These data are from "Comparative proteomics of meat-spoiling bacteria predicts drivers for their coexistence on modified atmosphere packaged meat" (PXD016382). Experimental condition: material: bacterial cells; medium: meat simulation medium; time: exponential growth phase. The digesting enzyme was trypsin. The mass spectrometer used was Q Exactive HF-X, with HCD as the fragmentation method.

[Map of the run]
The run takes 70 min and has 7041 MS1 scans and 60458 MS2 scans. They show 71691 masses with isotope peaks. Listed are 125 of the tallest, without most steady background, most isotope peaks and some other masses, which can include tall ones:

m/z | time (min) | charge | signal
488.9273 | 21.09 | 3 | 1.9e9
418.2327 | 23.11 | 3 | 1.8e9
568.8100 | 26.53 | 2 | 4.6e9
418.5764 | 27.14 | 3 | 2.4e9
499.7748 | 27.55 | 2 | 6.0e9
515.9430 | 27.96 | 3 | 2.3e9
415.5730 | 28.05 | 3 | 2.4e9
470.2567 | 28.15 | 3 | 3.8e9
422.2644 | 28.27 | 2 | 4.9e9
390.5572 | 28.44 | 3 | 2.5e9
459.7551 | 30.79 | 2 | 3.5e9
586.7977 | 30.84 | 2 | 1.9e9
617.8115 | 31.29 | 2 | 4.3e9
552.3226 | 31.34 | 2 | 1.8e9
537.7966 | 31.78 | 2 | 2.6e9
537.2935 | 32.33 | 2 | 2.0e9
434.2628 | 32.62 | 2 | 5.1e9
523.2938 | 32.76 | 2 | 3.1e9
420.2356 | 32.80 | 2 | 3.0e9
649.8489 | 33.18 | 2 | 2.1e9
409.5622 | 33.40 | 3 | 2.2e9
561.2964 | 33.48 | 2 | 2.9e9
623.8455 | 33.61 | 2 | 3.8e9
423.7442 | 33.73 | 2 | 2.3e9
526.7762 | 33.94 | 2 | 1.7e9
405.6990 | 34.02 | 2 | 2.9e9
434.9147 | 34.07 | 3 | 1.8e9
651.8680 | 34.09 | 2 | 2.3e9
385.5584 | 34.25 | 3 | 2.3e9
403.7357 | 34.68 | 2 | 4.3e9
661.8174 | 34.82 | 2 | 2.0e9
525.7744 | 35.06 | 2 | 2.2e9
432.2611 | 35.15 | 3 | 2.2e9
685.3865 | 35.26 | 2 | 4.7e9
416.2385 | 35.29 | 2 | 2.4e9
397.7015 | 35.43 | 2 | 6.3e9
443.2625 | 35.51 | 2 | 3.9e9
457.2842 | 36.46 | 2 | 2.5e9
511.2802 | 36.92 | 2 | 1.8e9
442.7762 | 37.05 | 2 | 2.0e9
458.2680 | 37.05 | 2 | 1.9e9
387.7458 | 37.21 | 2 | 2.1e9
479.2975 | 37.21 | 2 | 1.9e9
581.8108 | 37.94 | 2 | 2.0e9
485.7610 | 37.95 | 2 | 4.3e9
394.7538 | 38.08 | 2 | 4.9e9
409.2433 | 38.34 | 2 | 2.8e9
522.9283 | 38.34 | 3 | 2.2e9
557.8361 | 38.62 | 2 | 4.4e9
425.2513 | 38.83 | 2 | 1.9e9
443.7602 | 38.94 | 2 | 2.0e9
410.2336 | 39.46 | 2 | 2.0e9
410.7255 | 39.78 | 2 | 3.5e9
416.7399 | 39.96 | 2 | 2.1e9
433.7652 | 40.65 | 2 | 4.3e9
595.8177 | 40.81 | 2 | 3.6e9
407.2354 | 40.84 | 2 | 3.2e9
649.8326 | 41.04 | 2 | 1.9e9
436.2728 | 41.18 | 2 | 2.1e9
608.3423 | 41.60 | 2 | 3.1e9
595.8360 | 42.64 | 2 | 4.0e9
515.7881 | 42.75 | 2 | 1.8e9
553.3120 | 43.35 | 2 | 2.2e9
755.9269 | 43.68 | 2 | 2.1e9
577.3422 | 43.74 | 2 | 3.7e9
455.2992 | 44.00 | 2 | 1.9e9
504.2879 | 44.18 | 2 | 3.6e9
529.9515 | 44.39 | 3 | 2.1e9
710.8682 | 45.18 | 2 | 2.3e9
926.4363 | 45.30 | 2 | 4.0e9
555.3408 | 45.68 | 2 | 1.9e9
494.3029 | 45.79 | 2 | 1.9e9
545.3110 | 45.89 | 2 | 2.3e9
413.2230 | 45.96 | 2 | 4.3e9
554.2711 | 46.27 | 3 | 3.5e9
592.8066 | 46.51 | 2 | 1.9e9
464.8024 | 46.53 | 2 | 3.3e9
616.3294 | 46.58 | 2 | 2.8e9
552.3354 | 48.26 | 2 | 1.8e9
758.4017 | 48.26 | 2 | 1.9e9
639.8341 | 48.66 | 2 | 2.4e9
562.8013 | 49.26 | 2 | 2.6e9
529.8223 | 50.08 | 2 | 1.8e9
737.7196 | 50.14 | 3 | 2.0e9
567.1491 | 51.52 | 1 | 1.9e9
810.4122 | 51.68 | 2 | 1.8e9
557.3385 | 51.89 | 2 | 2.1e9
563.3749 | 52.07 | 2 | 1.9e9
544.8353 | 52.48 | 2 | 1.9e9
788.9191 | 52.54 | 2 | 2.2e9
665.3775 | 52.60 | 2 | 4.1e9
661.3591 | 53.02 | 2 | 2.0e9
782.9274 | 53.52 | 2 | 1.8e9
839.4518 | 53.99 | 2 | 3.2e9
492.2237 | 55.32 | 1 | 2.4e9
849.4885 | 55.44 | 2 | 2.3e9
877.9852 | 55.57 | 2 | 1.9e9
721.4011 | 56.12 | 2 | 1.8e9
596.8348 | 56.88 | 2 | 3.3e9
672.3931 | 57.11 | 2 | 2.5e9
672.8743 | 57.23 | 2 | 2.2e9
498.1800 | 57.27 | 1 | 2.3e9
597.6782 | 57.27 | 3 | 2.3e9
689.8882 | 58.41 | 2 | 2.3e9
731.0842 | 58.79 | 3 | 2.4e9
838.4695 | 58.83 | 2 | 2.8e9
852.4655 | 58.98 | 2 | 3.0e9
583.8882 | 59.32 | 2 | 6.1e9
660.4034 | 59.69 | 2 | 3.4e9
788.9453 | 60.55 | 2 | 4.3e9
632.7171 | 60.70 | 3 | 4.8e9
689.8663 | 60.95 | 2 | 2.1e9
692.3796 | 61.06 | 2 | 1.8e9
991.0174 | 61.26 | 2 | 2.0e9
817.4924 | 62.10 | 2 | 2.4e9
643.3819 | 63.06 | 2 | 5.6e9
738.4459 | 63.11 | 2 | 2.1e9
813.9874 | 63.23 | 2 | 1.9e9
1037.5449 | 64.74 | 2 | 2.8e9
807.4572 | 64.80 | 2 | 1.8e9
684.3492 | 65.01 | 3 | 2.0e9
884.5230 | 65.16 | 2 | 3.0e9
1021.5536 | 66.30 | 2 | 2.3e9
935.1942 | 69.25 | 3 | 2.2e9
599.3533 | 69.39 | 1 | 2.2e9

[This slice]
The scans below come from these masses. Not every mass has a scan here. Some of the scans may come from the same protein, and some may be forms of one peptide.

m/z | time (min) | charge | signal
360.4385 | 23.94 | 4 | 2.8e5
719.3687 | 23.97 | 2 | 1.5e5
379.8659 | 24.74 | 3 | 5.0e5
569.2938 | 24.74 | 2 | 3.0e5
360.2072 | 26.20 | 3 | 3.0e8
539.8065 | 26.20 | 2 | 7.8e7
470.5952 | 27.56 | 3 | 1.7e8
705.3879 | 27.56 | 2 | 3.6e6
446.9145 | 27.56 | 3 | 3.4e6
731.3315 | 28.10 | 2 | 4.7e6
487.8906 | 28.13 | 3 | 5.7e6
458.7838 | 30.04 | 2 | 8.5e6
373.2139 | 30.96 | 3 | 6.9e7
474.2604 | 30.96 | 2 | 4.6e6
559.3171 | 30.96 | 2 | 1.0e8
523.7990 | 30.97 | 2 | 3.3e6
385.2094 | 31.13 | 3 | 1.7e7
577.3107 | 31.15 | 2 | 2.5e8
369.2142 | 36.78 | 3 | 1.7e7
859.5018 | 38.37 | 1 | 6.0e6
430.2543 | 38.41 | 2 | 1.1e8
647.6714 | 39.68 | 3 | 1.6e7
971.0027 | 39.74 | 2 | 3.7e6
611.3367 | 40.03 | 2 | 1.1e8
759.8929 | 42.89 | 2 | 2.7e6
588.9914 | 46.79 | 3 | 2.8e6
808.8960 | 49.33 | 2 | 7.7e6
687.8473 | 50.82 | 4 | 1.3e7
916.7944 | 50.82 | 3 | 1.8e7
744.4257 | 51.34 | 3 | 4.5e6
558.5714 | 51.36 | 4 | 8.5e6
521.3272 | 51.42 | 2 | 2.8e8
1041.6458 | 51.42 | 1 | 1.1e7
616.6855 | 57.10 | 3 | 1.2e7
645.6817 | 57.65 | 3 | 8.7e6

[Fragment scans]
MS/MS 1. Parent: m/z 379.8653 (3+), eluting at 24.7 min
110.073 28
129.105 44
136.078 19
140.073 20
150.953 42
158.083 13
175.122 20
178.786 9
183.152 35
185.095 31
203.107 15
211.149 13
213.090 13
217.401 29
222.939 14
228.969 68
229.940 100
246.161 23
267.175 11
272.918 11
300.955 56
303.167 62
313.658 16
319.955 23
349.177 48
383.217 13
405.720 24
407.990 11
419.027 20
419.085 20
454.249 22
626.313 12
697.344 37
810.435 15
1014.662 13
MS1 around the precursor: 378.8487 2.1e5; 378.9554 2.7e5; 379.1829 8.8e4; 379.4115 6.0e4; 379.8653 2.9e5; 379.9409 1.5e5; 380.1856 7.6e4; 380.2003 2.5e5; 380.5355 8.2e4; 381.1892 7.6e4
Assignments: 303.167 = y8+++; 349.177 = y6++; 697.344 = y6; 110.073 = immonium H; 405.720 = y7++; 246.161 = y2; 454.249 = y8++; 175.122 = y1; 313.658 = y5++; 203.107 = a2; 810.435 = y7; 383.217 = y3; 213.090 = b2-H2O; 626.313 = b6
Leading candidate: ETPLANEHAR
Confidence: confident
Other possibilities: none close
Source protein: a variant or close relative of Peptide ABC transporter substrate-binding protein (oppA, A0A1D2KMJ9)

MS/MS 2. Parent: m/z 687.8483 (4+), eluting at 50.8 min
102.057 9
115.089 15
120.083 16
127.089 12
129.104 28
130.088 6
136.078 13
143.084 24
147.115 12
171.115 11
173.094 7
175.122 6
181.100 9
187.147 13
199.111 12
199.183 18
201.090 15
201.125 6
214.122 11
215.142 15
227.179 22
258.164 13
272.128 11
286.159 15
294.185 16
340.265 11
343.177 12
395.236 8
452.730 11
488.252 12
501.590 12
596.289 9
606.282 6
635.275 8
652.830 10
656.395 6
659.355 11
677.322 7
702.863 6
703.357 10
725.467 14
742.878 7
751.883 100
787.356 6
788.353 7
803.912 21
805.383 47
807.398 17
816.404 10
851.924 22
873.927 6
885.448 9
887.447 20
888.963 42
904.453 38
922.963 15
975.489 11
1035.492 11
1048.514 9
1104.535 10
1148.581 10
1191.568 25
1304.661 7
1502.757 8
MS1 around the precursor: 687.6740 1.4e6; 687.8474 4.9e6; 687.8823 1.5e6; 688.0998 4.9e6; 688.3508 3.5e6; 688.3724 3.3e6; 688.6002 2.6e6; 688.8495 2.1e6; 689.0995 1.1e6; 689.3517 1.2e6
Assignments: 751.883 = y13++; 805.383 = b7; 904.453 = b8; 129.104 = y1-H2O; 1191.568 = y10; 143.084 = int(AA); 851.924 = y15++; 887.447 = y16++; 807.398 = y14-H2O++; 120.083 = immonium F; 294.185 = y2; 201.090 = int(AE); 215.142 = int(TI); 922.963 = y17++; 115.089 = int(AA-CO); 136.078 = immonium Y; 187.147 = int(TI-CO); 199.111 = int(PT); 147.115 = y1; 501.590 = y13+++; 488.252 = b9++; 975.489 = b9; 452.730 = b8++; 214.122 = int(AAA); 272.128 = int(AAE); 659.355 = y5; 171.115 = int(LG); 816.404 = y14++; 703.357 = y12++; 652.830 = y11++; 1104.535 = y9; 181.100 = int(PT-H2O); 102.057 = immonium E; 885.448 = y7-NH3; 596.289 = y10++; 1502.757 = y13; 395.236 = y3; 635.275 = b5; 742.878 = y13-H2O++; 788.353 = b7-NH3; 173.094 = int(AE-CO); 1304.661 = y11; 201.125 = int(IS); 130.088 = y1-NH3
Leading candidate: DDKFELGVAAAEPTISSDDKTYTFK
Confidence: confident
Other possibilities: none close
Source protein: Peptide ABC transporter substrate-binding protein (oppA, A0A1D2KMJ9)

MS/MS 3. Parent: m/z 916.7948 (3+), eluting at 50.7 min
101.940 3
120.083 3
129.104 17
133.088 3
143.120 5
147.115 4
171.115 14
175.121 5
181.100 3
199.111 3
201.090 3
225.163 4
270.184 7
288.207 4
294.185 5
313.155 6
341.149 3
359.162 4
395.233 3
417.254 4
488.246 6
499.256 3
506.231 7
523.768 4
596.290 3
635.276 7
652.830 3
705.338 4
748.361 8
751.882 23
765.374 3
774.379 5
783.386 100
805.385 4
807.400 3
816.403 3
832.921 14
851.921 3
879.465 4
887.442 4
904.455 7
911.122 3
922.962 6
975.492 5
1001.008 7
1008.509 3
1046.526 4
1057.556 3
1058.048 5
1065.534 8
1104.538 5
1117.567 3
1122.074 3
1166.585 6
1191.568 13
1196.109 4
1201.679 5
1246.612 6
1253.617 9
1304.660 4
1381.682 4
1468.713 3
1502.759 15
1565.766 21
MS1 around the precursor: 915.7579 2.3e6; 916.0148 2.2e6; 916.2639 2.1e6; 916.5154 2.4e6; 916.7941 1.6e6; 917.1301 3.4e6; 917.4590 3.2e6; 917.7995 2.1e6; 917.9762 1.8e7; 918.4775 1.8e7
Same neutral mass as scan 2, in a different charge state and at about the same time. The peaks in common include scan 2's y11, y11++, y13, y13++, y14++, y15++, y16++ and y17++.
Assignments: 751.882 = y13++; 129.104 = y1-H2O; 1502.759 = y13; 1191.568 = y10; 748.361 = b6; 506.231 = b4; 635.276 = b5; 1001.008 = y19++; 270.184 = int(LGV); 904.455 = b8; 922.962 = y17++; 1246.612 = b12; 488.246 = b9++; 1104.538 = y9; 1058.048 = y20++ isotope; 294.185 = y2; 975.492 = b9; 1046.526 = b10; 359.162 = b3; 523.768 = b10++; 887.442 = y16++; 147.115 = y1; 805.385 = b7; 1304.660 = y11; 395.233 = y3; 1057.556 = y20++; 1117.567 = b11; 911.122 = p-NH3+++; 1122.074 = y21++; 341.149 = b3-H2O; 596.290 = y10++; 807.400 = y14-H2O++; 652.830 = y11++; 851.921 = y15++; 816.403 = y14++; 120.083 = immonium F
Leading candidate: DDKFELGVAAAEPTISSDDKTYTFK
Confidence: confident
Other possibilities: none close
Source protein: Peptide ABC transporter substrate-binding protein (oppA, A0A1D2KMJ9)

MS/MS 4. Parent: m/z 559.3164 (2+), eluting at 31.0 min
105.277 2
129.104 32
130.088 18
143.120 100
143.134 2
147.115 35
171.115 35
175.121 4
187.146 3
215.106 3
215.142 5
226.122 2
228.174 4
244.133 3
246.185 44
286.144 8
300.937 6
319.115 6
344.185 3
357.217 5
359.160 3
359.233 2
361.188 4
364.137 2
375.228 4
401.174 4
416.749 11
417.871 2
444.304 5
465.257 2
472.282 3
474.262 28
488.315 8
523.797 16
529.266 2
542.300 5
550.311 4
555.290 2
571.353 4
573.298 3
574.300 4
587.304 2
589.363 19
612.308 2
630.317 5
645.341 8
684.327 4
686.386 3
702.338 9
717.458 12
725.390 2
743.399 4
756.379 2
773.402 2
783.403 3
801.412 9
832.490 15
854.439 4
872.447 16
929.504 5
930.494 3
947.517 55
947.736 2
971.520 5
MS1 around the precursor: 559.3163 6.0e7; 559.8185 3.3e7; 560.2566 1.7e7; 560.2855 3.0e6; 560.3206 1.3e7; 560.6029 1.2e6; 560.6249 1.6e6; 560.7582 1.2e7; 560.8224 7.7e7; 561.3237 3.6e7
Assignments: 143.120 = a2; 947.517 = y8; 246.185 = y2; 171.115 = b2; 147.115 = y1; 129.104 = y1-H2O; 474.262 = y8++; 589.363 = y5; 130.088 = y1-NH3; 872.447 = b8; 523.797 = y9++; 832.490 = y7; 717.458 = y6; 416.749 = y7++; 286.144 = b3; 488.315 = y4; 357.217 = y3-H2O; 971.520 = b9; 929.504 = y8-H2O; 215.142 = int(TL); 630.317 = b6; 571.353 = y5-H2O; 854.439 = b8-H2O; 550.311 = p-H2O++; 228.174 = y2-H2O; 375.228 = y3; 743.399 = b7; 401.174 = b4; 244.133 = int(DK); 215.106 = int(VD); 359.160 = int(DDK); 344.185 = int(TLE); 930.494 = y8-NH3; 187.146 = int(TL-CO); 472.282 = int(KTLE); 612.308 = b6-H2O; 465.257 = y8-H2O++; 529.266 = b5; 725.390 = b7-H2O; 359.233 = y6++
Leading candidate: AVDDKTLEVK
Confidence: confident
Other possibilities: none close
Source protein: Peptide ABC transporter substrate-binding protein (oppA, A0A1D2KMJ9)

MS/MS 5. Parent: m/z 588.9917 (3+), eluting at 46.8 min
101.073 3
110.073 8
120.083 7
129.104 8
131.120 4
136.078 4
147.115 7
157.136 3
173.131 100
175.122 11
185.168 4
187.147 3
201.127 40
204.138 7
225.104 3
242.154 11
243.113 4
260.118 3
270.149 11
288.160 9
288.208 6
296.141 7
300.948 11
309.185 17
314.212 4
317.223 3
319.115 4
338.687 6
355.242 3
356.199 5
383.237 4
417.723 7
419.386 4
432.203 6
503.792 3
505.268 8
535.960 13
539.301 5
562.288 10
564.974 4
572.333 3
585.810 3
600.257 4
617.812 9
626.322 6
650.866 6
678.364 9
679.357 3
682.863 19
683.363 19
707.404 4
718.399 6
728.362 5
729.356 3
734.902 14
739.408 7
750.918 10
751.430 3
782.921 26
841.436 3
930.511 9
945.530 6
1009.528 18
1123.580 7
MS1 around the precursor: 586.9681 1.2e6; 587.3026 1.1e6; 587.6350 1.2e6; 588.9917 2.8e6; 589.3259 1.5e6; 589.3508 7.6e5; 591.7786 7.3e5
Assignments: 173.131 = a2; 201.127 = b2; 782.921 = y13++; 683.363 = y11++ isotope; 682.863 = y11++; 1009.528 = y8; 242.154 = int(LQ); 175.122 = y1; 270.149 = b3-H2O; 750.918 = y13-CH4SO++; 562.288 = y9++; 288.160 = b3; 617.812 = y10-NH3++; 505.268 = y8++; 1123.580 = y9; 739.408 = y12++; 650.866 = y11-CH4SO++; 626.322 = y10++; 945.530 = y8-CH4SO; 356.199 = int(LQN); 383.237 = b4-H2O; 136.078 = immonium Y; 243.113 = y3++; 314.212 = int(LSI); 600.257 = y4; 707.404 = y12-CH4SO++; 355.242 = int(ILQ); 841.436 = y6; 101.073 = immonium Q
Leading candidate: SLSILQNPAIKDM[Oxidation]YR
Confidence: confident
Other possibilities: none close
Source protein: Peptide ABC transporter substrate-binding protein (oppA, A0A1D2KMJ9)

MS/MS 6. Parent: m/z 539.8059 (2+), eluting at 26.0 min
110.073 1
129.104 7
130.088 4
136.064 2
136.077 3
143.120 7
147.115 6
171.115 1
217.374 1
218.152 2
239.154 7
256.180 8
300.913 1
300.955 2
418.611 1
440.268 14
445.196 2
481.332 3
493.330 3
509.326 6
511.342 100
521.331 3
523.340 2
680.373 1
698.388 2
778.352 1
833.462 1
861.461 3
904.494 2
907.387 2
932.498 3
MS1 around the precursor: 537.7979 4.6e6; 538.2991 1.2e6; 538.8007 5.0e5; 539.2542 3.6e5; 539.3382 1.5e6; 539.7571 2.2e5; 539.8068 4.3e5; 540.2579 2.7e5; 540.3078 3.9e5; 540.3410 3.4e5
Assignments: 129.104 = y1-H2O; 147.115 = y1; 130.088 = y1-NH3; 136.077 = immonium Y; 932.498 = b8; 861.461 = b7; 218.152 = y2; 698.388 = b6; 833.462 = a7; 680.373 = y6
Leading candidate: LERPTTYAK
Confidence: fairly confident
Other possibilities: none close
Source protein: Peptide ABC transporter substrate-binding protein (oppA, A0A1D2KMJ9)

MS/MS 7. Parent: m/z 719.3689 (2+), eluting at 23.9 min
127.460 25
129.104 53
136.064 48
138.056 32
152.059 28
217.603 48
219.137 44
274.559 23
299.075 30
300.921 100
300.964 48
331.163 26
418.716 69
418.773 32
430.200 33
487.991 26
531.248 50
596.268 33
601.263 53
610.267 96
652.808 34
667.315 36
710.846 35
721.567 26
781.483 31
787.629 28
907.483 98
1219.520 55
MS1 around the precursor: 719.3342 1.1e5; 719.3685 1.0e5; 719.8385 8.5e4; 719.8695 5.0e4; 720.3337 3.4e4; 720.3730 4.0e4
Assignments: 907.483 = y8; 531.248 = b5; 710.846 = p-NH3++; 430.200 = b4
Leading candidate: DGKETPLANEHAR
Confidence: tentative
Other possibilities: none close
Source protein: a variant or close relative of Peptide ABC transporter substrate-binding protein (oppA, A0A1D2KMJ9), if the peptide is right

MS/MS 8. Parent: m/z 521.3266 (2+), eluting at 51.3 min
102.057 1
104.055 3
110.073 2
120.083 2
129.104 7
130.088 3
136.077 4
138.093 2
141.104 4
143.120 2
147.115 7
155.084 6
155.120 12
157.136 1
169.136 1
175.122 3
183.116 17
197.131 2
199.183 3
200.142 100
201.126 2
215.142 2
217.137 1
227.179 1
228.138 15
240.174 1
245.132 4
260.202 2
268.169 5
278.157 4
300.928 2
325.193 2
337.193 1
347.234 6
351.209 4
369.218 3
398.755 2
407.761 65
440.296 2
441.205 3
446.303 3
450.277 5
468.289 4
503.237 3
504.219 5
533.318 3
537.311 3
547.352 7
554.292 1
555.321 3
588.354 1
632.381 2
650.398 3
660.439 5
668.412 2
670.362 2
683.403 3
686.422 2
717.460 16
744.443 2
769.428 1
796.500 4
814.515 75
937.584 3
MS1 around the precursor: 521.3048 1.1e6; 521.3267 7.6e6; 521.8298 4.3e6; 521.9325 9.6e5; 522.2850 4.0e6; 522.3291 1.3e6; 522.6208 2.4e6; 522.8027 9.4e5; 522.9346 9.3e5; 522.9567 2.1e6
Assignments: 200.142 = a2; 814.515 = y8; 407.761 = y8++; 183.116 = int(TV-H2O); 717.460 = y7; 228.138 = b2; 147.115 = y1; 547.352 = y5; 129.104 = y1-H2O; 155.084 = int(PG); 347.234 = y3; 660.439 = y6; 268.169 = int(LPG); 468.289 = int(PGLTV); 796.500 = y8-H2O; 555.321 = int(PGLTVS); 446.303 = y4; 369.218 = int(PGLT); 130.088 = y1-NH3; 215.142 = int(LT); 201.126 = int(TV); 197.131 = int(LT-H2O); 398.755 = y8-H2O++; 260.202 = y2; 325.193 = b3
Leading candidate: NLPGLTVSLK
Confidence: confident
Other possibilities: none close
Source protein: Peptide ABC transporter substrate-binding protein (oppA, A0A1D2KMJ9)

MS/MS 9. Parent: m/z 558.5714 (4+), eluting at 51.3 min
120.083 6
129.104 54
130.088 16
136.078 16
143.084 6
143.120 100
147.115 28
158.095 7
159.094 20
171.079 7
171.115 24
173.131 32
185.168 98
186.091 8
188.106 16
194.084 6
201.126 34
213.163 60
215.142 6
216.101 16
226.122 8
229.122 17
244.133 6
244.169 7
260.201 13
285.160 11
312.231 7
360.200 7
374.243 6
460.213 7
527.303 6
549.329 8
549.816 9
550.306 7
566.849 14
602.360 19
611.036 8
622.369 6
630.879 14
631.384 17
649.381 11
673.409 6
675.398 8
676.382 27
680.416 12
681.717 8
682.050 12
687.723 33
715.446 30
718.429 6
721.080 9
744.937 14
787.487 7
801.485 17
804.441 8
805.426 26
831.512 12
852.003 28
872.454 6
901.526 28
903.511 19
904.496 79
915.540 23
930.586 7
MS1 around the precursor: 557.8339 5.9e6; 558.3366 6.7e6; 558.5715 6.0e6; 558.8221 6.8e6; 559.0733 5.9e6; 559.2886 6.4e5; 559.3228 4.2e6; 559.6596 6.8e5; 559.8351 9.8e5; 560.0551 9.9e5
Assignments: 143.120 = a2; 129.104 = y1-H2O; 687.723 = y17+++; 147.115 = y1; 852.003 = y14++; 171.115 = b2; 631.384 = y10++ isotope; 801.485 = y13++; 130.088 = y1-NH3; 136.078 = immonium Y; 566.849 = y9++; 744.937 = y12++; 630.879 = y10++; 260.201 = y2; 680.416 = y11++; 649.381 = y16+++; 611.036 = y15+++; 460.213 = int(DDKT); 622.369 = y10-NH3++; 872.454 = b8; 527.303 = int(QLER)
Leading candidate: AVDDKTLEVQLERPITYIK
Confidence: confident
Other possibilities: none close
Source protein: a variant or close relative of Peptide ABC transporter substrate-binding protein (oppA, A0A1D2KMJ9)

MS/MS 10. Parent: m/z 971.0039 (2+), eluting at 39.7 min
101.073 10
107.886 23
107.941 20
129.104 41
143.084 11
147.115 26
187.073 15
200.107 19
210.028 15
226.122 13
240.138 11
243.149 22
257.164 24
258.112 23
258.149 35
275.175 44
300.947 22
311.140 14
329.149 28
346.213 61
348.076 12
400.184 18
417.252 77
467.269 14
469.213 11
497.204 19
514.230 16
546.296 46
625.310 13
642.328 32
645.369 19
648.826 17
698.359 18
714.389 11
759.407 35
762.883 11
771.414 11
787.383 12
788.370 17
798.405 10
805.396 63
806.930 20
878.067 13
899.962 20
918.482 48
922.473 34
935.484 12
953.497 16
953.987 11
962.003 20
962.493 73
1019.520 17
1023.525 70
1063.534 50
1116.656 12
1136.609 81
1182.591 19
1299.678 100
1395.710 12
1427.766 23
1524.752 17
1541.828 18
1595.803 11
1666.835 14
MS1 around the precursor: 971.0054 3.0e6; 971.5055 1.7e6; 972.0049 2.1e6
Assignments: 1299.678 = y11; 1136.609 = y10; 417.252 = y4; 962.493 = p-NH3++; 1023.525 = y9; 805.396 = b8; 346.213 = y3; 918.482 = b9; 546.296 = y5; 275.175 = y2; 129.104 = y1-H2O; 759.407 = y7; 258.149 = y2-NH3; 922.473 = y8; 642.328 = b7; 329.149 = b4; 147.115 = y1; 257.164 = y2-H2O; 258.112 = int(AGE); 1427.766 = y12; 243.149 = int(NK); 962.003 = p-H2O++; 899.962 = y16++; 806.930 = y14++; 1182.591 = b11; 200.107 = b3; 645.369 = y6; 497.204 = b6-NH3; 1541.828 = y13; 698.359 = b13++; 400.184 = b5; 1524.752 = b14; 648.826 = b12++; 1019.520 = b10; 788.370 = b8-NH3; 514.230 = b6; 187.073 = int(GE); 311.140 = b4-H2O; 1666.835 = b16; 625.310 = b7-NH3; 787.383 = b8-H2O; 1395.710 = b13; 935.484 = y17++; 771.414 = y13++; 143.084 = b2; 762.883 = b14++; 714.389 = y12++; 1595.803 = b15; 798.405 = b15++; 101.073 = immonium Q
Leading candidate: AAGEANKYLTYNVEAAQK
Confidence: confident
Other possibilities: none close
Source protein: Peptide ABC transporter substrate-binding protein (oppA, A0A1D2KMJ9)

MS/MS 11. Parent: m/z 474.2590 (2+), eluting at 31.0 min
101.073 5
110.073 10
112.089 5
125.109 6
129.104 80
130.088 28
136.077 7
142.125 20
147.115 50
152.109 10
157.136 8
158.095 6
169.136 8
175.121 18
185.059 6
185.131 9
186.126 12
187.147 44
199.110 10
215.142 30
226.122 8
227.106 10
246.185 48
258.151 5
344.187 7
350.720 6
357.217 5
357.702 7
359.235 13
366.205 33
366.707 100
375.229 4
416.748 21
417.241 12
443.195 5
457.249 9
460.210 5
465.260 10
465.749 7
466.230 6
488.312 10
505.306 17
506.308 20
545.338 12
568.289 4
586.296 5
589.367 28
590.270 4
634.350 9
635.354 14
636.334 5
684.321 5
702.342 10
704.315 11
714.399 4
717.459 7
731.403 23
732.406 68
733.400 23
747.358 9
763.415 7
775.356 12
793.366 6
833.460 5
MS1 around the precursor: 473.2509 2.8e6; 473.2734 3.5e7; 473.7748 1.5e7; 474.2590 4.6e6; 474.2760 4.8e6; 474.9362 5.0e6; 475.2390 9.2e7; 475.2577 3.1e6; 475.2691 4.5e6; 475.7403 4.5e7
Relative to scan 4, the neutral mass is about 170.11 Da lighter. The two peak together, so the shorter may have broken off the longer in the ion source. Recurring here: scan 4's y1, y2, y3, y4, y5, y6, y6++ and y7++. Moved by the same mass: scan 4's b6 to 460.210 (b4 here), b8 to 702.342 (b6 here).
Assignments: 129.104 = y1-H2O; 147.115 = y1; 246.185 = y2; 589.367 = y5; 130.088 = y1-NH3; 416.748 = y7++; 359.235 = y6++; 465.260 = p-H2O++; 488.312 = y4; 702.342 = b6; 344.187 = int(TLE); 717.459 = y6; 465.749 = p-NH3++; 350.720 = y6-NH3++; 357.217 = y3-H2O; 460.210 = b4; 375.229 = y3
Leading candidate: DDKTLEVK
Confidence: fairly confident
Other possibilities: none close
Source protein: Peptide ABC transporter substrate-binding protein (oppA, A0A1D2KMJ9)

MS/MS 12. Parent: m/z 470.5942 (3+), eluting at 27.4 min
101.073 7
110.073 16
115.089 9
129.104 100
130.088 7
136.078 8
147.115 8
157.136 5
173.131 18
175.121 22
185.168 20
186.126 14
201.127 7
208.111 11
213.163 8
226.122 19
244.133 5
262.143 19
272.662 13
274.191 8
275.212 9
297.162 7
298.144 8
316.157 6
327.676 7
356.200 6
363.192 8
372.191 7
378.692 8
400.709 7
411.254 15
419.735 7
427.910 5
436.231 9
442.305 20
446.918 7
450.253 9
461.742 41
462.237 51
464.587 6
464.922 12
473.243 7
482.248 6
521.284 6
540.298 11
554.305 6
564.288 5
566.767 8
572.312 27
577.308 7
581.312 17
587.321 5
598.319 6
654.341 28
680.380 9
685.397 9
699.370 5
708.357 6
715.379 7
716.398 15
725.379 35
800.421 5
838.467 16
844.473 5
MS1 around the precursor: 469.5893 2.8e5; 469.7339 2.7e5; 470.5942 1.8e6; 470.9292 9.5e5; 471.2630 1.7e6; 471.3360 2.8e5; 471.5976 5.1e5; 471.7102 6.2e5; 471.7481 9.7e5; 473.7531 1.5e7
Assignments: 725.379 = y6; 654.341 = y5; 572.312 = b6; 175.121 = y1; 110.073 = immonium H; 838.467 = y7; 411.254 = y3; 464.922 = p-NH3+++; 540.298 = y4; 685.397 = b7; 363.192 = y6++; 298.144 = int(DTV-H2O); 274.191 = y2; 372.191 = b4; 446.918 = y12+++; 419.735 = y7++; 577.308 = y10++; 101.073 = a2; 473.243 = b5; 327.676 = y5++; 464.587 = p-H2O+++; 554.305 = b6-H2O; 708.357 = y6-NH3; 316.157 = int(DTV); 427.910 = y11+++
Leading candidate: AGKDTVLANEHVR
Confidence: confident
Other possibilities: none close
Source protein: Peptide ABC transporter substrate-binding protein (oppA, A0A1D2KMJ9)

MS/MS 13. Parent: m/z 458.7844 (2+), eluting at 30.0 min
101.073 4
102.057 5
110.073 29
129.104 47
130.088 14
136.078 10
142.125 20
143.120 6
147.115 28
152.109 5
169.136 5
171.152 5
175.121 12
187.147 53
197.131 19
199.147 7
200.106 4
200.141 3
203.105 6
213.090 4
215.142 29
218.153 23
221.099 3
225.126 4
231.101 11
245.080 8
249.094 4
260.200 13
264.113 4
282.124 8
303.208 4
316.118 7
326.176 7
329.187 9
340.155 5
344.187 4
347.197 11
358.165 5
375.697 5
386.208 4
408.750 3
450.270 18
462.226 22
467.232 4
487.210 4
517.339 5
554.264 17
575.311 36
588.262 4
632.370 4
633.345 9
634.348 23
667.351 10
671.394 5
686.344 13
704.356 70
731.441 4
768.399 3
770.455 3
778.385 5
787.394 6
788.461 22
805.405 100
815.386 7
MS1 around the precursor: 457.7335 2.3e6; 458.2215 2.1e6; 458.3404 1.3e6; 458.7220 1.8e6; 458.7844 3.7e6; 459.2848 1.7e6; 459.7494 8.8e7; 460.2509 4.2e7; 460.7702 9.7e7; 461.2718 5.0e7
Assignments: 129.104 = y1-H2O; 147.115 = y1; 788.461 = y8; 450.270 = p-NH3++; 130.088 = y1-NH3; 517.339 = y5; 731.441 = y7; 303.208 = y3; 632.370 = y6; 770.455 = b8
Leading candidate: KGVDTLGVK
Confidence: fairly confident
Other possibilities: none close
Source protein: a variant or close relative of Peptide ABC transporter substrate-binding protein (oppA, A0A1D2KMJ9)

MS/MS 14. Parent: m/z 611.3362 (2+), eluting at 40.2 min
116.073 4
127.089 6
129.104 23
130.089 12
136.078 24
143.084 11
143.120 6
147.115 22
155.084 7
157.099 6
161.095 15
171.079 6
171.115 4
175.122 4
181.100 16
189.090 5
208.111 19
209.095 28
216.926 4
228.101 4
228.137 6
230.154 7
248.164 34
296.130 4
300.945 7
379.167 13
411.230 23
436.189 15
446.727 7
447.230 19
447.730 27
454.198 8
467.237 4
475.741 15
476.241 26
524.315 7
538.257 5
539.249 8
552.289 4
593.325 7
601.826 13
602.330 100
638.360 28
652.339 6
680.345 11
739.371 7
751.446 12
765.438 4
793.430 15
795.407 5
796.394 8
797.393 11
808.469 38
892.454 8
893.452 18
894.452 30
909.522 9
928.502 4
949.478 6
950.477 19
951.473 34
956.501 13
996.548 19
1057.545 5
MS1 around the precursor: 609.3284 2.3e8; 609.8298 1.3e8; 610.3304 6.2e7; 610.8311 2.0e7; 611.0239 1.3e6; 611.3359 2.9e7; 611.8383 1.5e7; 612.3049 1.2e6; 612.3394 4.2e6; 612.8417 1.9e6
Assignments: 602.330 = p-H2O++; 808.469 = y7; 248.164 = y2; 638.360 = y5; 209.095 = b2-NH3; 136.078 = immonium Y; 411.230 = y3; 129.104 = y1-H2O; 147.115 = y1; 996.548 = y9; 208.111 = b2-H2O; 793.430 = b8-H2O; 161.095 = int(ST-CO); 956.501 = b9-H2O; 130.089 = y1-NH3; 751.446 = y6; 680.345 = b7-H2O; 909.522 = y8; 454.198 = b5-NH3; 230.154 = y2-H2O; 524.315 = y4; 171.079 = int(ST-H2O); 228.137 = int(IN); 143.120 = int(GI-CO); 189.090 = int(ST); 1057.545 = b10-H2O; 171.115 = int(GI); 296.130 = b3-NH3
Leading candidate: QPSTGINLYTK
Confidence: confident
Other possibilities: none close
Source protein: Peptide ABC transporter substrate-binding protein (oppA, A0A1D2KMJ9)

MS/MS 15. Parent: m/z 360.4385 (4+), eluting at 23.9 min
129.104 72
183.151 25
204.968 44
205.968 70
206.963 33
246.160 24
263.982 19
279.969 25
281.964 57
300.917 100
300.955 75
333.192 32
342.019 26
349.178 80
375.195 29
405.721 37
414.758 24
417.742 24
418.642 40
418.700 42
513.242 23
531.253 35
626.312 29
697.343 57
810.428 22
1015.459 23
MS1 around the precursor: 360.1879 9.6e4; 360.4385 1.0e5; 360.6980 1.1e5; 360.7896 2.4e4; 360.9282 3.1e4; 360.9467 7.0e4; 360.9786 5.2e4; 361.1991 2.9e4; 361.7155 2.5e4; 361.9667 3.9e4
Assignments: 349.178 = y6++; 697.343 = y6; 405.721 = y7++; 531.253 = b5; 626.312 = y5; 246.160 = y2; 513.242 = b5-H2O; 810.428 = y7
Leading candidate: DGKETPLANEHAR selected as M+1
Confidence: fairly confident
Other possibilities: none close
Source protein: a variant or close relative of Peptide ABC transporter substrate-binding protein (oppA, A0A1D2KMJ9)

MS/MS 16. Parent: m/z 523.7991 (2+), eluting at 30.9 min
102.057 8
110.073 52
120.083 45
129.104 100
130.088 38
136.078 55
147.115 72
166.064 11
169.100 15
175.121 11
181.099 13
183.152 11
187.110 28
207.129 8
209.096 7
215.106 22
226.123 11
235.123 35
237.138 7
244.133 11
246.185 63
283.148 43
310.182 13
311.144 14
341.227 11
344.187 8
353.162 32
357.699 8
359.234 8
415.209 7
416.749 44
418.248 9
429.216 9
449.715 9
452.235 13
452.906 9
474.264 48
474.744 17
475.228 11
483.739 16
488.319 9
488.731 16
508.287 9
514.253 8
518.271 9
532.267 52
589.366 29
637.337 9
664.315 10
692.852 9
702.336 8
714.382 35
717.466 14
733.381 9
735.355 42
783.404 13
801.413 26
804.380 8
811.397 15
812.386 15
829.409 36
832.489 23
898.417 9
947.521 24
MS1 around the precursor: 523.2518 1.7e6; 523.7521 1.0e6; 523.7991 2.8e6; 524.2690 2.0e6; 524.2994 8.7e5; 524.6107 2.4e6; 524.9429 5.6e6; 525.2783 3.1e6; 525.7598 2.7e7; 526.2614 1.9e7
Against scan 4, this peptide measures about 71.03 Da lighter. The two peak together, so the shorter may have broken off the longer in the ion source. The peaks in common include scan 4's y4, y5, y6, y6++, y7, y7++, y8 and y8++. Moved by the same mass: that scan's b3 to 215.106 (b2 here), b8 to 801.413 (b7 here).
Assignments: 129.104 = y1-H2O; 147.115 = y1; 246.185 = y2; 474.264 = y8++; 416.749 = y7++; 130.088 = y1-NH3; 589.366 = y5; 187.110 = a2; 801.413 = b7; 947.521 = y8; 832.489 = y7; 215.106 = b2; 717.466 = y6; 783.404 = b7-H2O; 488.319 = y4; 359.234 = y6++; 102.057 = immonium E; 344.187 = int(TLE)
Leading candidate: VDDKTLEVK
Confidence: confident
Other possibilities: none close
Source protein: Peptide ABC transporter substrate-binding protein (oppA, A0A1D2KMJ9)

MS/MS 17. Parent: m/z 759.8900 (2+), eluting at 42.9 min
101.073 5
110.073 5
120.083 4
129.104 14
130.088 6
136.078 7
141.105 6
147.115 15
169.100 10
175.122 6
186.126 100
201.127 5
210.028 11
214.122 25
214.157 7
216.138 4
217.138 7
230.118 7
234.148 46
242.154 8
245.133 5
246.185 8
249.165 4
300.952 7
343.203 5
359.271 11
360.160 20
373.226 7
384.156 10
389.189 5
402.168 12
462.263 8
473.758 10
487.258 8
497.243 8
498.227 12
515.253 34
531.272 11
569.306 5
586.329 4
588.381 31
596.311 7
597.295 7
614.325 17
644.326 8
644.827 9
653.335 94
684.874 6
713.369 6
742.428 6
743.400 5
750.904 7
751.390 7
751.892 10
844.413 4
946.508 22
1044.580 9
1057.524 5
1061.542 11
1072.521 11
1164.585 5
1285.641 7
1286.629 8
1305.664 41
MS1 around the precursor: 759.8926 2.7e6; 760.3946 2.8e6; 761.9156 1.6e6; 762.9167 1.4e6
Assignments: 186.126 = a2; 653.335 = y11++; 234.148 = y2; 1305.664 = y11; 214.122 = b2; 946.508 = y8; 360.160 = int(PFN[Deamidated]); 147.115 = y1; 129.104 = y1-H2O; 531.272 = y9++; 1061.542 = y9; 473.758 = y8++; 644.827 = y11-NH3++; 644.326 = y11-H2O++; 462.263 = y4; 1285.641 = b11; 217.138 = int(PF-CO); 130.088 = y1-NH3; 1057.524 = b9; 245.133 = int(PF); 216.138 = y2-H2O; 120.083 = immonium F
Leading candidate: NVPFN[Deamidated]NRVDLDSK
Confidence: confident
Other possibilities: none close
Source protein: Peptide ABC transporter substrate-binding protein (oppA, A0A1D2KMJ9)

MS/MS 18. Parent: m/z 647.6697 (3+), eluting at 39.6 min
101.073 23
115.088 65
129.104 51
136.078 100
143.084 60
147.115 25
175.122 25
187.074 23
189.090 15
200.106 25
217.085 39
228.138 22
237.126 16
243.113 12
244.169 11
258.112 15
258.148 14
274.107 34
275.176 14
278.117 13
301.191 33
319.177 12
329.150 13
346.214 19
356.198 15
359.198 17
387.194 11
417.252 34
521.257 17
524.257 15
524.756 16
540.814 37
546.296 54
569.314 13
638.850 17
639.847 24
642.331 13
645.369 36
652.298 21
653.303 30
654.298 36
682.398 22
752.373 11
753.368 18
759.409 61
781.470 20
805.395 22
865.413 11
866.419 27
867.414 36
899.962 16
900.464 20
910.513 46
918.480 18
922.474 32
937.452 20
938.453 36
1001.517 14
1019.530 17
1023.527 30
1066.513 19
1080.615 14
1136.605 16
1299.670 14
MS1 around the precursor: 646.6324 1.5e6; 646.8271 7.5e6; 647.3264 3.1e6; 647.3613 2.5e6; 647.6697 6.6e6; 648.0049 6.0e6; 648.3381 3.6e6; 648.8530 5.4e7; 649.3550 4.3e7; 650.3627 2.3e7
Same neutral mass as scan 10, at another charge and at about the same time. Recurring here: that scan's y5, y6, y7, y8, y9, y10, y11 and y16++.
Assignments: 136.078 = immonium Y; 115.088 = a2; 759.409 = y7; 143.084 = b2; 546.296 = y5; 129.104 = y1-H2O; 645.369 = y6; 417.252 = y4; 922.474 = y8; 1023.527 = y9; 200.106 = b3; 147.115 = y1; 101.073 = immonium Q; 187.074 = int(GE); 805.395 = b8; 900.464 = b9-H2O; 346.214 = y3; 918.480 = b9; 1019.530 = b10; 899.962 = y16++; 1136.605 = y10; 258.112 = int(AGE); 1299.670 = y11; 258.148 = y2-NH3; 275.176 = y2; 1001.517 = b10-H2O; 278.117 = int(YN); 642.331 = b7; 329.150 = b4
Leading candidate: AAGEANKYLTYNVEAAQK
Confidence: confident
Other possibilities: none close
Source protein: Peptide ABC transporter substrate-binding protein (oppA, A0A1D2KMJ9)
Probably mixed in: LNQANVMAMSGR, charge 2, m/z 646.32; its peaks: 175.122 = y1; 228.138 = b2; 319.177 = y3; 356.198 = b3; 521.257 = y5; 652.298 = y6; 865.413 = y8

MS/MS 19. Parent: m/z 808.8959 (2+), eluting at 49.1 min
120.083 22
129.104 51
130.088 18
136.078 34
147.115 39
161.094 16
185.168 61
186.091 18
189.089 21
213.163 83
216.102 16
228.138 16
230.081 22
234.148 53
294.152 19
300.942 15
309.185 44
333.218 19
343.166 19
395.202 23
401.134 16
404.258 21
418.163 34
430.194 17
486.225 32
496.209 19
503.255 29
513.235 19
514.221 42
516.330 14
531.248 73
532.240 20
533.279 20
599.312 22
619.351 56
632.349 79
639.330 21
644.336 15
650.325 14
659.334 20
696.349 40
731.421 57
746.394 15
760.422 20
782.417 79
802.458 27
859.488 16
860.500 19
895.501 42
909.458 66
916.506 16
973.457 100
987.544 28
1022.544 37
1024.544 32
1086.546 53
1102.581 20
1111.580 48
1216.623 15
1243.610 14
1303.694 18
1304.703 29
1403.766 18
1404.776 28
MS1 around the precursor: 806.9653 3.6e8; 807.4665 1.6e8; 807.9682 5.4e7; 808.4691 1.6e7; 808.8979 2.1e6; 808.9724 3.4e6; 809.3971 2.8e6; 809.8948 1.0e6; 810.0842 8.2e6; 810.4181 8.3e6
Assignments: 973.457 = y8; 632.349 = y6-CH4SO; 531.248 = b5; 909.458 = y8-CH4SO; 1086.546 = y9; 129.104 = y1-H2O; 514.221 = b5-NH3; 696.349 = y6; 147.115 = y1; 1022.544 = y9-CH4SO; 418.163 = b4; 136.078 = immonium Y; 503.255 = a5; 395.202 = y3; 120.083 = immonium F; 189.089 = b2; 639.330 = y5; 294.152 = y2; 513.235 = b5-H2O; 343.166 = int(DNL); 130.088 = y1-NH3; 401.134 = b4-NH3; 161.094 = a2; 644.336 = b6; 746.394 = y7-CH4SO
Leading candidate: TSDNLIYNGPFTM[Oxidation]K
Confidence: confident
Other possibilities: none close
Source protein: Peptide ABC transporter substrate-binding protein (oppA, A0A1D2KMJ9)

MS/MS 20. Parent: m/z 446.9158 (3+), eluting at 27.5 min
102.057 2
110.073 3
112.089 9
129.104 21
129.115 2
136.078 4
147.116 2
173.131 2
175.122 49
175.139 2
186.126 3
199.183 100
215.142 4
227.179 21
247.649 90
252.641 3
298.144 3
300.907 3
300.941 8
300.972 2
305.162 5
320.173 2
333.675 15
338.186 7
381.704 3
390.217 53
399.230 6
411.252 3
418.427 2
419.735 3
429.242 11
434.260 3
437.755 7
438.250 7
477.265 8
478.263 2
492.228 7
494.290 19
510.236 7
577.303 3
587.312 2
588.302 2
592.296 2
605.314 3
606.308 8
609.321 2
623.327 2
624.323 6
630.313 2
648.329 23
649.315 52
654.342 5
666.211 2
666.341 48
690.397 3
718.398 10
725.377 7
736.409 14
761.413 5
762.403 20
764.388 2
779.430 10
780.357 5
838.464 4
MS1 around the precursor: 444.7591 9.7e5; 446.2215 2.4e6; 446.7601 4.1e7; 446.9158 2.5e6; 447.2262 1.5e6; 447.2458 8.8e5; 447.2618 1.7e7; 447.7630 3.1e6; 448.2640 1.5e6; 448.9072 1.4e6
Against scan 12, this peptide measures about 71.04 Da lighter. The two peak together, so the shorter may have broken off the longer in the ion source. Shared peaks include that scan's y1, y3, y5, y6, y7, y7++ and y10++.
Assignments: 175.122 = y1; 112.089 = immonium R-NH3; 725.377 = y6; 654.342 = y5; 838.464 = y7; 186.126 = b2; 411.252 = y3; 110.073 = immonium H; 577.303 = y10++; 419.735 = y7++; 129.115 = immonium R; 102.057 = immonium E
Leading candidate: GKDTVLANEHVR
Confidence: tentative
Other possibilities: none close
Source protein: Peptide ABC transporter substrate-binding protein (oppA, A0A1D2KMJ9), if the peptide is right

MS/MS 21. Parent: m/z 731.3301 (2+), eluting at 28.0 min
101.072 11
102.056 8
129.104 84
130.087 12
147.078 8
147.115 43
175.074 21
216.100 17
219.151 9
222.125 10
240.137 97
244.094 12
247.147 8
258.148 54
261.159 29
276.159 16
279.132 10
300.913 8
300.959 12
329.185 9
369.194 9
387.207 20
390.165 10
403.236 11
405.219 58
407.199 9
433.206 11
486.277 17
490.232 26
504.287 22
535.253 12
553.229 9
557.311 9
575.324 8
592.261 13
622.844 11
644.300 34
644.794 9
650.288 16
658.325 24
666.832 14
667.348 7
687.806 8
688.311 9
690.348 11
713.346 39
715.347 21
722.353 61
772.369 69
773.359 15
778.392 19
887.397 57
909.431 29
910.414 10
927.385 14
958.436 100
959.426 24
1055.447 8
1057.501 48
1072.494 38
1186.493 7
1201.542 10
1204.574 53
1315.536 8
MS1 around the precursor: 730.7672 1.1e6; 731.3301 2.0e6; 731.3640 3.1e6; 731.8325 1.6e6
Assignments: 129.104 = y1-H2O; 258.148 = y2-H2O; 147.115 = y1; 1072.494 = y8; 644.300 = y10++; 909.431 = y7; 175.074 = b2; 778.392 = y6; 276.159 = y2; 650.288 = y5; 927.385 = b8; 592.261 = y9-NH3++; 244.094 = b3-H2O; 535.253 = y4; 130.087 = y1-NH3; 101.072 = immonium Q; 390.165 = b4; 407.199 = y3; 688.311 = y11++ isotope; 553.229 = b5; 687.806 = y11++; 1055.447 = b9; 102.056 = immonium E; 147.078 = a2; 1315.536 = b11; 1186.493 = b10
Leading candidate: SSSQYMKDQMEK
Confidence: confident
Other possibilities: none close
Source protein: Peptide ABC transporter substrate-binding protein (oppA, A0A1D2KMJ9)

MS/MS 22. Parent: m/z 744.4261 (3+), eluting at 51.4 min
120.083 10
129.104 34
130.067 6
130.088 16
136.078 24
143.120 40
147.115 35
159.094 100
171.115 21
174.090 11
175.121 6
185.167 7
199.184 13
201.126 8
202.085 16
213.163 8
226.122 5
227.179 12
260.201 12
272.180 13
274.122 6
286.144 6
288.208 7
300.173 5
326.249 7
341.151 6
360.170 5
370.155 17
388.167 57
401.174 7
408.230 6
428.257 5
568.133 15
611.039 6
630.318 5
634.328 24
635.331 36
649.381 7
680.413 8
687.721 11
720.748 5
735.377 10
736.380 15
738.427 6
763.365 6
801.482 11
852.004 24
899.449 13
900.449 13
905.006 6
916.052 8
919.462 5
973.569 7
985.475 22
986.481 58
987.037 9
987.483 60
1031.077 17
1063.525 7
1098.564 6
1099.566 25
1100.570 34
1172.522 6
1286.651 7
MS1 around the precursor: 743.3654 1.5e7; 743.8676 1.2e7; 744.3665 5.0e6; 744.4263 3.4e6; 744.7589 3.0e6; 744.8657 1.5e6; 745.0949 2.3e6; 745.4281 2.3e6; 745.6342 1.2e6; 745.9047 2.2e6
The same neutral mass as scan 9, in a different charge state and at about the same time. The peaks in common include that scan's b2, y1, y2, y11++, y13++, y14++, y16+++ and y17+++.
Assignments: 143.120 = a2; 147.115 = y1; 129.104 = y1-H2O; 852.004 = y14++; 136.078 = immonium Y; 171.115 = b2; 1031.077 = y17++; 130.088 = y1-NH3; 260.201 = y2; 801.482 = y13++; 687.721 = y17+++; 680.413 = y11++; 916.052 = y15++; 649.381 = y16+++; 973.569 = y16++; 401.174 = b4; 738.427 = p-H2O+++; 286.144 = b3; 905.006 = b16++; 720.748 = y18+++; 630.318 = b6
Leading candidate: AVDDKTLEVQLERPITYIK
Confidence: confident
Other possibilities: none close
Source protein: a variant or close relative of Peptide ABC transporter substrate-binding protein (oppA, A0A1D2KMJ9)
Probably mixed in: NSWISYTPENFK, charge 2, m/z 743.37; its peaks: 202.085 = b2; 388.167 = b3; 408.230 = y3; 634.328 = y5; 735.377 = y6; 985.475 = y8; 1098.564 = y9

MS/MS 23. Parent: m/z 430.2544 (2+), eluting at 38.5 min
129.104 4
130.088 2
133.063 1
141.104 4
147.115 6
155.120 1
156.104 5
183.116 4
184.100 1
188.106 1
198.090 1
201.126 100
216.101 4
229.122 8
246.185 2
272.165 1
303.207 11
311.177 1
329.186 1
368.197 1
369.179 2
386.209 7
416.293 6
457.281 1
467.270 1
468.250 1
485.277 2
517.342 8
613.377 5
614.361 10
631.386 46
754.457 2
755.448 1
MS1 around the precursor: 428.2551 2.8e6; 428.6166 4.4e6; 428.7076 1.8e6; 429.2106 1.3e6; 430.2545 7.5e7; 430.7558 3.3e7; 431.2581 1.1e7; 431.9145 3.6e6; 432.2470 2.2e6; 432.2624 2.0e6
Assignments: 201.126 = a2; 631.386 = y6; 303.207 = y3; 614.361 = y6-NH3; 517.342 = y5; 229.122 = b2; 386.209 = int(NTLG); 416.293 = y4; 147.115 = y1; 613.377 = y6-H2O; 129.104 = y1-H2O; 216.101 = int(NT); 130.088 = y1-NH3; 246.185 = y2; 272.165 = int(TLG); 311.177 = int(INT-H2O); 329.186 = int(INT); 198.090 = int(NT-H2O); 188.106 = int(NT-CO)
Leading candidate: DINTLGVK
Confidence: confident
Other possibilities: none close
Source protein: Peptide ABC transporter substrate-binding protein (oppA, A0A1D2KMJ9)

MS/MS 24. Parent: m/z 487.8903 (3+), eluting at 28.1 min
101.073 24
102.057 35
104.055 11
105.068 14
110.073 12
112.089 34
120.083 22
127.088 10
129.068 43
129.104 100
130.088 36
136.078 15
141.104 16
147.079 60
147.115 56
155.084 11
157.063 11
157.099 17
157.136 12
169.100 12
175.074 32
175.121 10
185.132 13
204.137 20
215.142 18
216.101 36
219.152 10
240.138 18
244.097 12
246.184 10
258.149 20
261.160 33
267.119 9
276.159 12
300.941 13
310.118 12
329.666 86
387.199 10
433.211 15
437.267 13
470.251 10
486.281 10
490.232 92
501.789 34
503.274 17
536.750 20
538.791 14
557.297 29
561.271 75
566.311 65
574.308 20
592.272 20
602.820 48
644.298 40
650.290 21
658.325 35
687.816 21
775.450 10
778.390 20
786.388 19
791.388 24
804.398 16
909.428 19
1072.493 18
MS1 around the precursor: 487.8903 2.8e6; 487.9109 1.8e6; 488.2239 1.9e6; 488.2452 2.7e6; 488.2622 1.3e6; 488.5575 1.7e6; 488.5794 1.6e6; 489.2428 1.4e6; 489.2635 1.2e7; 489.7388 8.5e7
The same neutral mass as scan 21, in a different charge state and at about the same time. Shared peaks include scan 21's y1, y2, y5, y6, y7, y8, y10++ and y11++.
Assignments: 129.104 = y1-H2O; 147.079 = a2; 147.115 = y1; 644.298 = y10++; 130.088 = y1-NH3; 102.057 = immonium E; 175.074 = b2; 101.073 = immonium Q; 687.816 = y11++; 650.290 = y5; 536.750 = y8++; 778.390 = y6; 592.272 = y9-NH3++; 258.149 = y2-H2O; 909.428 = y7; 1072.493 = y8; 136.078 = immonium Y; 276.159 = y2; 244.097 = b3-H2O; 104.055 = immonium M; 157.063 = b2-H2O
Leading candidate: SSSQYMKDQMEK
Confidence: confident
Other possibilities: none close
Source protein: Peptide ABC transporter substrate-binding protein (oppA, A0A1D2KMJ9)

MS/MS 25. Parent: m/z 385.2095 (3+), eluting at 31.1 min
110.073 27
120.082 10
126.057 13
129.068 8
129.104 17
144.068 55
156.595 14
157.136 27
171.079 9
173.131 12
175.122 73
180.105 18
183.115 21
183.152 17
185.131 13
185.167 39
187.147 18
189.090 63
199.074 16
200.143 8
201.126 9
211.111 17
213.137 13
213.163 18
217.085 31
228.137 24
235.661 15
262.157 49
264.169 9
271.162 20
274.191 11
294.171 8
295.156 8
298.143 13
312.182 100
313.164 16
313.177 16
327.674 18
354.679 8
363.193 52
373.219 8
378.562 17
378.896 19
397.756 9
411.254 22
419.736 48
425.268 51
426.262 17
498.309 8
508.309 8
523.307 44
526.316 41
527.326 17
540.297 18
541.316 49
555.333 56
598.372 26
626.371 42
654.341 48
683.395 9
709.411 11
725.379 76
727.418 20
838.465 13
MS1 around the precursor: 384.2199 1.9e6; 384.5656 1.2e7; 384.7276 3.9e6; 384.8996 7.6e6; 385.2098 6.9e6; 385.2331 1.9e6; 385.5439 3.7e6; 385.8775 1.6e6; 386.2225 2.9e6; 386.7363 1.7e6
Compared with scan 12, the neutral mass is about 256.15 Da lighter. Shared peaks include scan 12's y3, y4, y5, y5++, y6, y6++, y7 and y7++. Moved by the same mass: that scan's b5 to 217.085 (b2 here).
Assignments: 725.379 = y6; 175.122 = y1; 189.090 = a2; 363.193 = y6++; 419.736 = y7++; 654.341 = y5; 217.085 = b2; 110.073 = immonium H; 411.254 = y3; 540.297 = y4; 327.674 = y5++; 199.074 = b2-H2O; 838.465 = y7; 298.143 = b3-H2O; 274.191 = y2; 354.679 = y6-NH3++
Leading candidate: DTVLANEHVR
Confidence: confident
Other possibilities: none close
Source protein: Peptide ABC transporter substrate-binding protein (oppA, A0A1D2KMJ9)

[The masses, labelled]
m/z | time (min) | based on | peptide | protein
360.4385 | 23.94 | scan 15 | DGKETPLANEHAR selected as M+1 | a variant or close relative of oppA
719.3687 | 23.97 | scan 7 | DGKETPLANEHAR (uncertain) | a variant or close relative of oppA, if the peptide is right
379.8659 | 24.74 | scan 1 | ETPLANEHAR | a variant or close relative of oppA
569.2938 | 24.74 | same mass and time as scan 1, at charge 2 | ETPLANEHAR | a variant or close relative of oppA
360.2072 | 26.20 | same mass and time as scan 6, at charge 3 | LERPTTYAK | oppA
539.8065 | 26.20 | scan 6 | LERPTTYAK | oppA
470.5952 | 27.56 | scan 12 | AGKDTVLANEHVR | oppA
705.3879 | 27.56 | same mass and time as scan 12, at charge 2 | AGKDTVLANEHVR | oppA
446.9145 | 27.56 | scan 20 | GKDTVLANEHVR (uncertain) | oppA, if the peptide is right
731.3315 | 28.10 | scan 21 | SSSQYMKDQMEK | oppA
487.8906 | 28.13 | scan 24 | SSSQYMKDQMEK | oppA
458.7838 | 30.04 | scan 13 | KGVDTLGVK | a variant or close relative of oppA
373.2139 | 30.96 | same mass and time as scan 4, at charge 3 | AVDDKTLEVK | oppA
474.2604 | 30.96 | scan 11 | DDKTLEVK | oppA
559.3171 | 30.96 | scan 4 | AVDDKTLEVK | oppA
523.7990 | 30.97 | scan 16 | VDDKTLEVK | oppA
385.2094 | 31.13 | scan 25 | DTVLANEHVR | oppA
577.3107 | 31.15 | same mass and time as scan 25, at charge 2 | DTVLANEHVR | oppA
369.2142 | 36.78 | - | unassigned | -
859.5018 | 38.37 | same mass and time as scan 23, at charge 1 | DINTLGVK | oppA
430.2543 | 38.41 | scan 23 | DINTLGVK | oppA
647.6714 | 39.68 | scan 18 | AAGEANKYLTYNVEAAQK | oppA
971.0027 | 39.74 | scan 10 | AAGEANKYLTYNVEAAQK | oppA
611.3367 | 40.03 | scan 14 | QPSTGINLYTK | oppA
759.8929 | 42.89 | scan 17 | NVPFN[Deamidated]NRVDLDSK | oppA
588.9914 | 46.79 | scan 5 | SLSILQNPAIKDM[Oxidation]YR | oppA
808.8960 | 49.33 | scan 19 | TSDNLIYNGPFTM[Oxidation]K | oppA
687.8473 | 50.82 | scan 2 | DDKFELGVAAAEPTISSDDKTYTFK | oppA
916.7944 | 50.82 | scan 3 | DDKFELGVAAAEPTISSDDKTYTFK | oppA
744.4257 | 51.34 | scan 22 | AVDDKTLEVQLERPITYIK | a variant or close relative of oppA
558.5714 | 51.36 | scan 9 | AVDDKTLEVQLERPITYIK | a variant or close relative of oppA
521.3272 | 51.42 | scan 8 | NLPGLTVSLK | oppA
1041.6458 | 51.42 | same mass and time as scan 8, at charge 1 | NLPGLTVSLK | oppA
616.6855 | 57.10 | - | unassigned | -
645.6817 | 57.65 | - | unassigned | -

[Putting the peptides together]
- Scans 1, 2, 3, 4, 5, 6, 8, 9, 10, 11, 12, 13, 14, 15, 16, 17, 18, 19, 21, 22, 23, 24 and 25: 19 peptides of Peptide ABC transporter substrate-binding protein (oppA, A0A1D2KMJ9) or of its close relatives. Scans 7 and 20 may belong here too.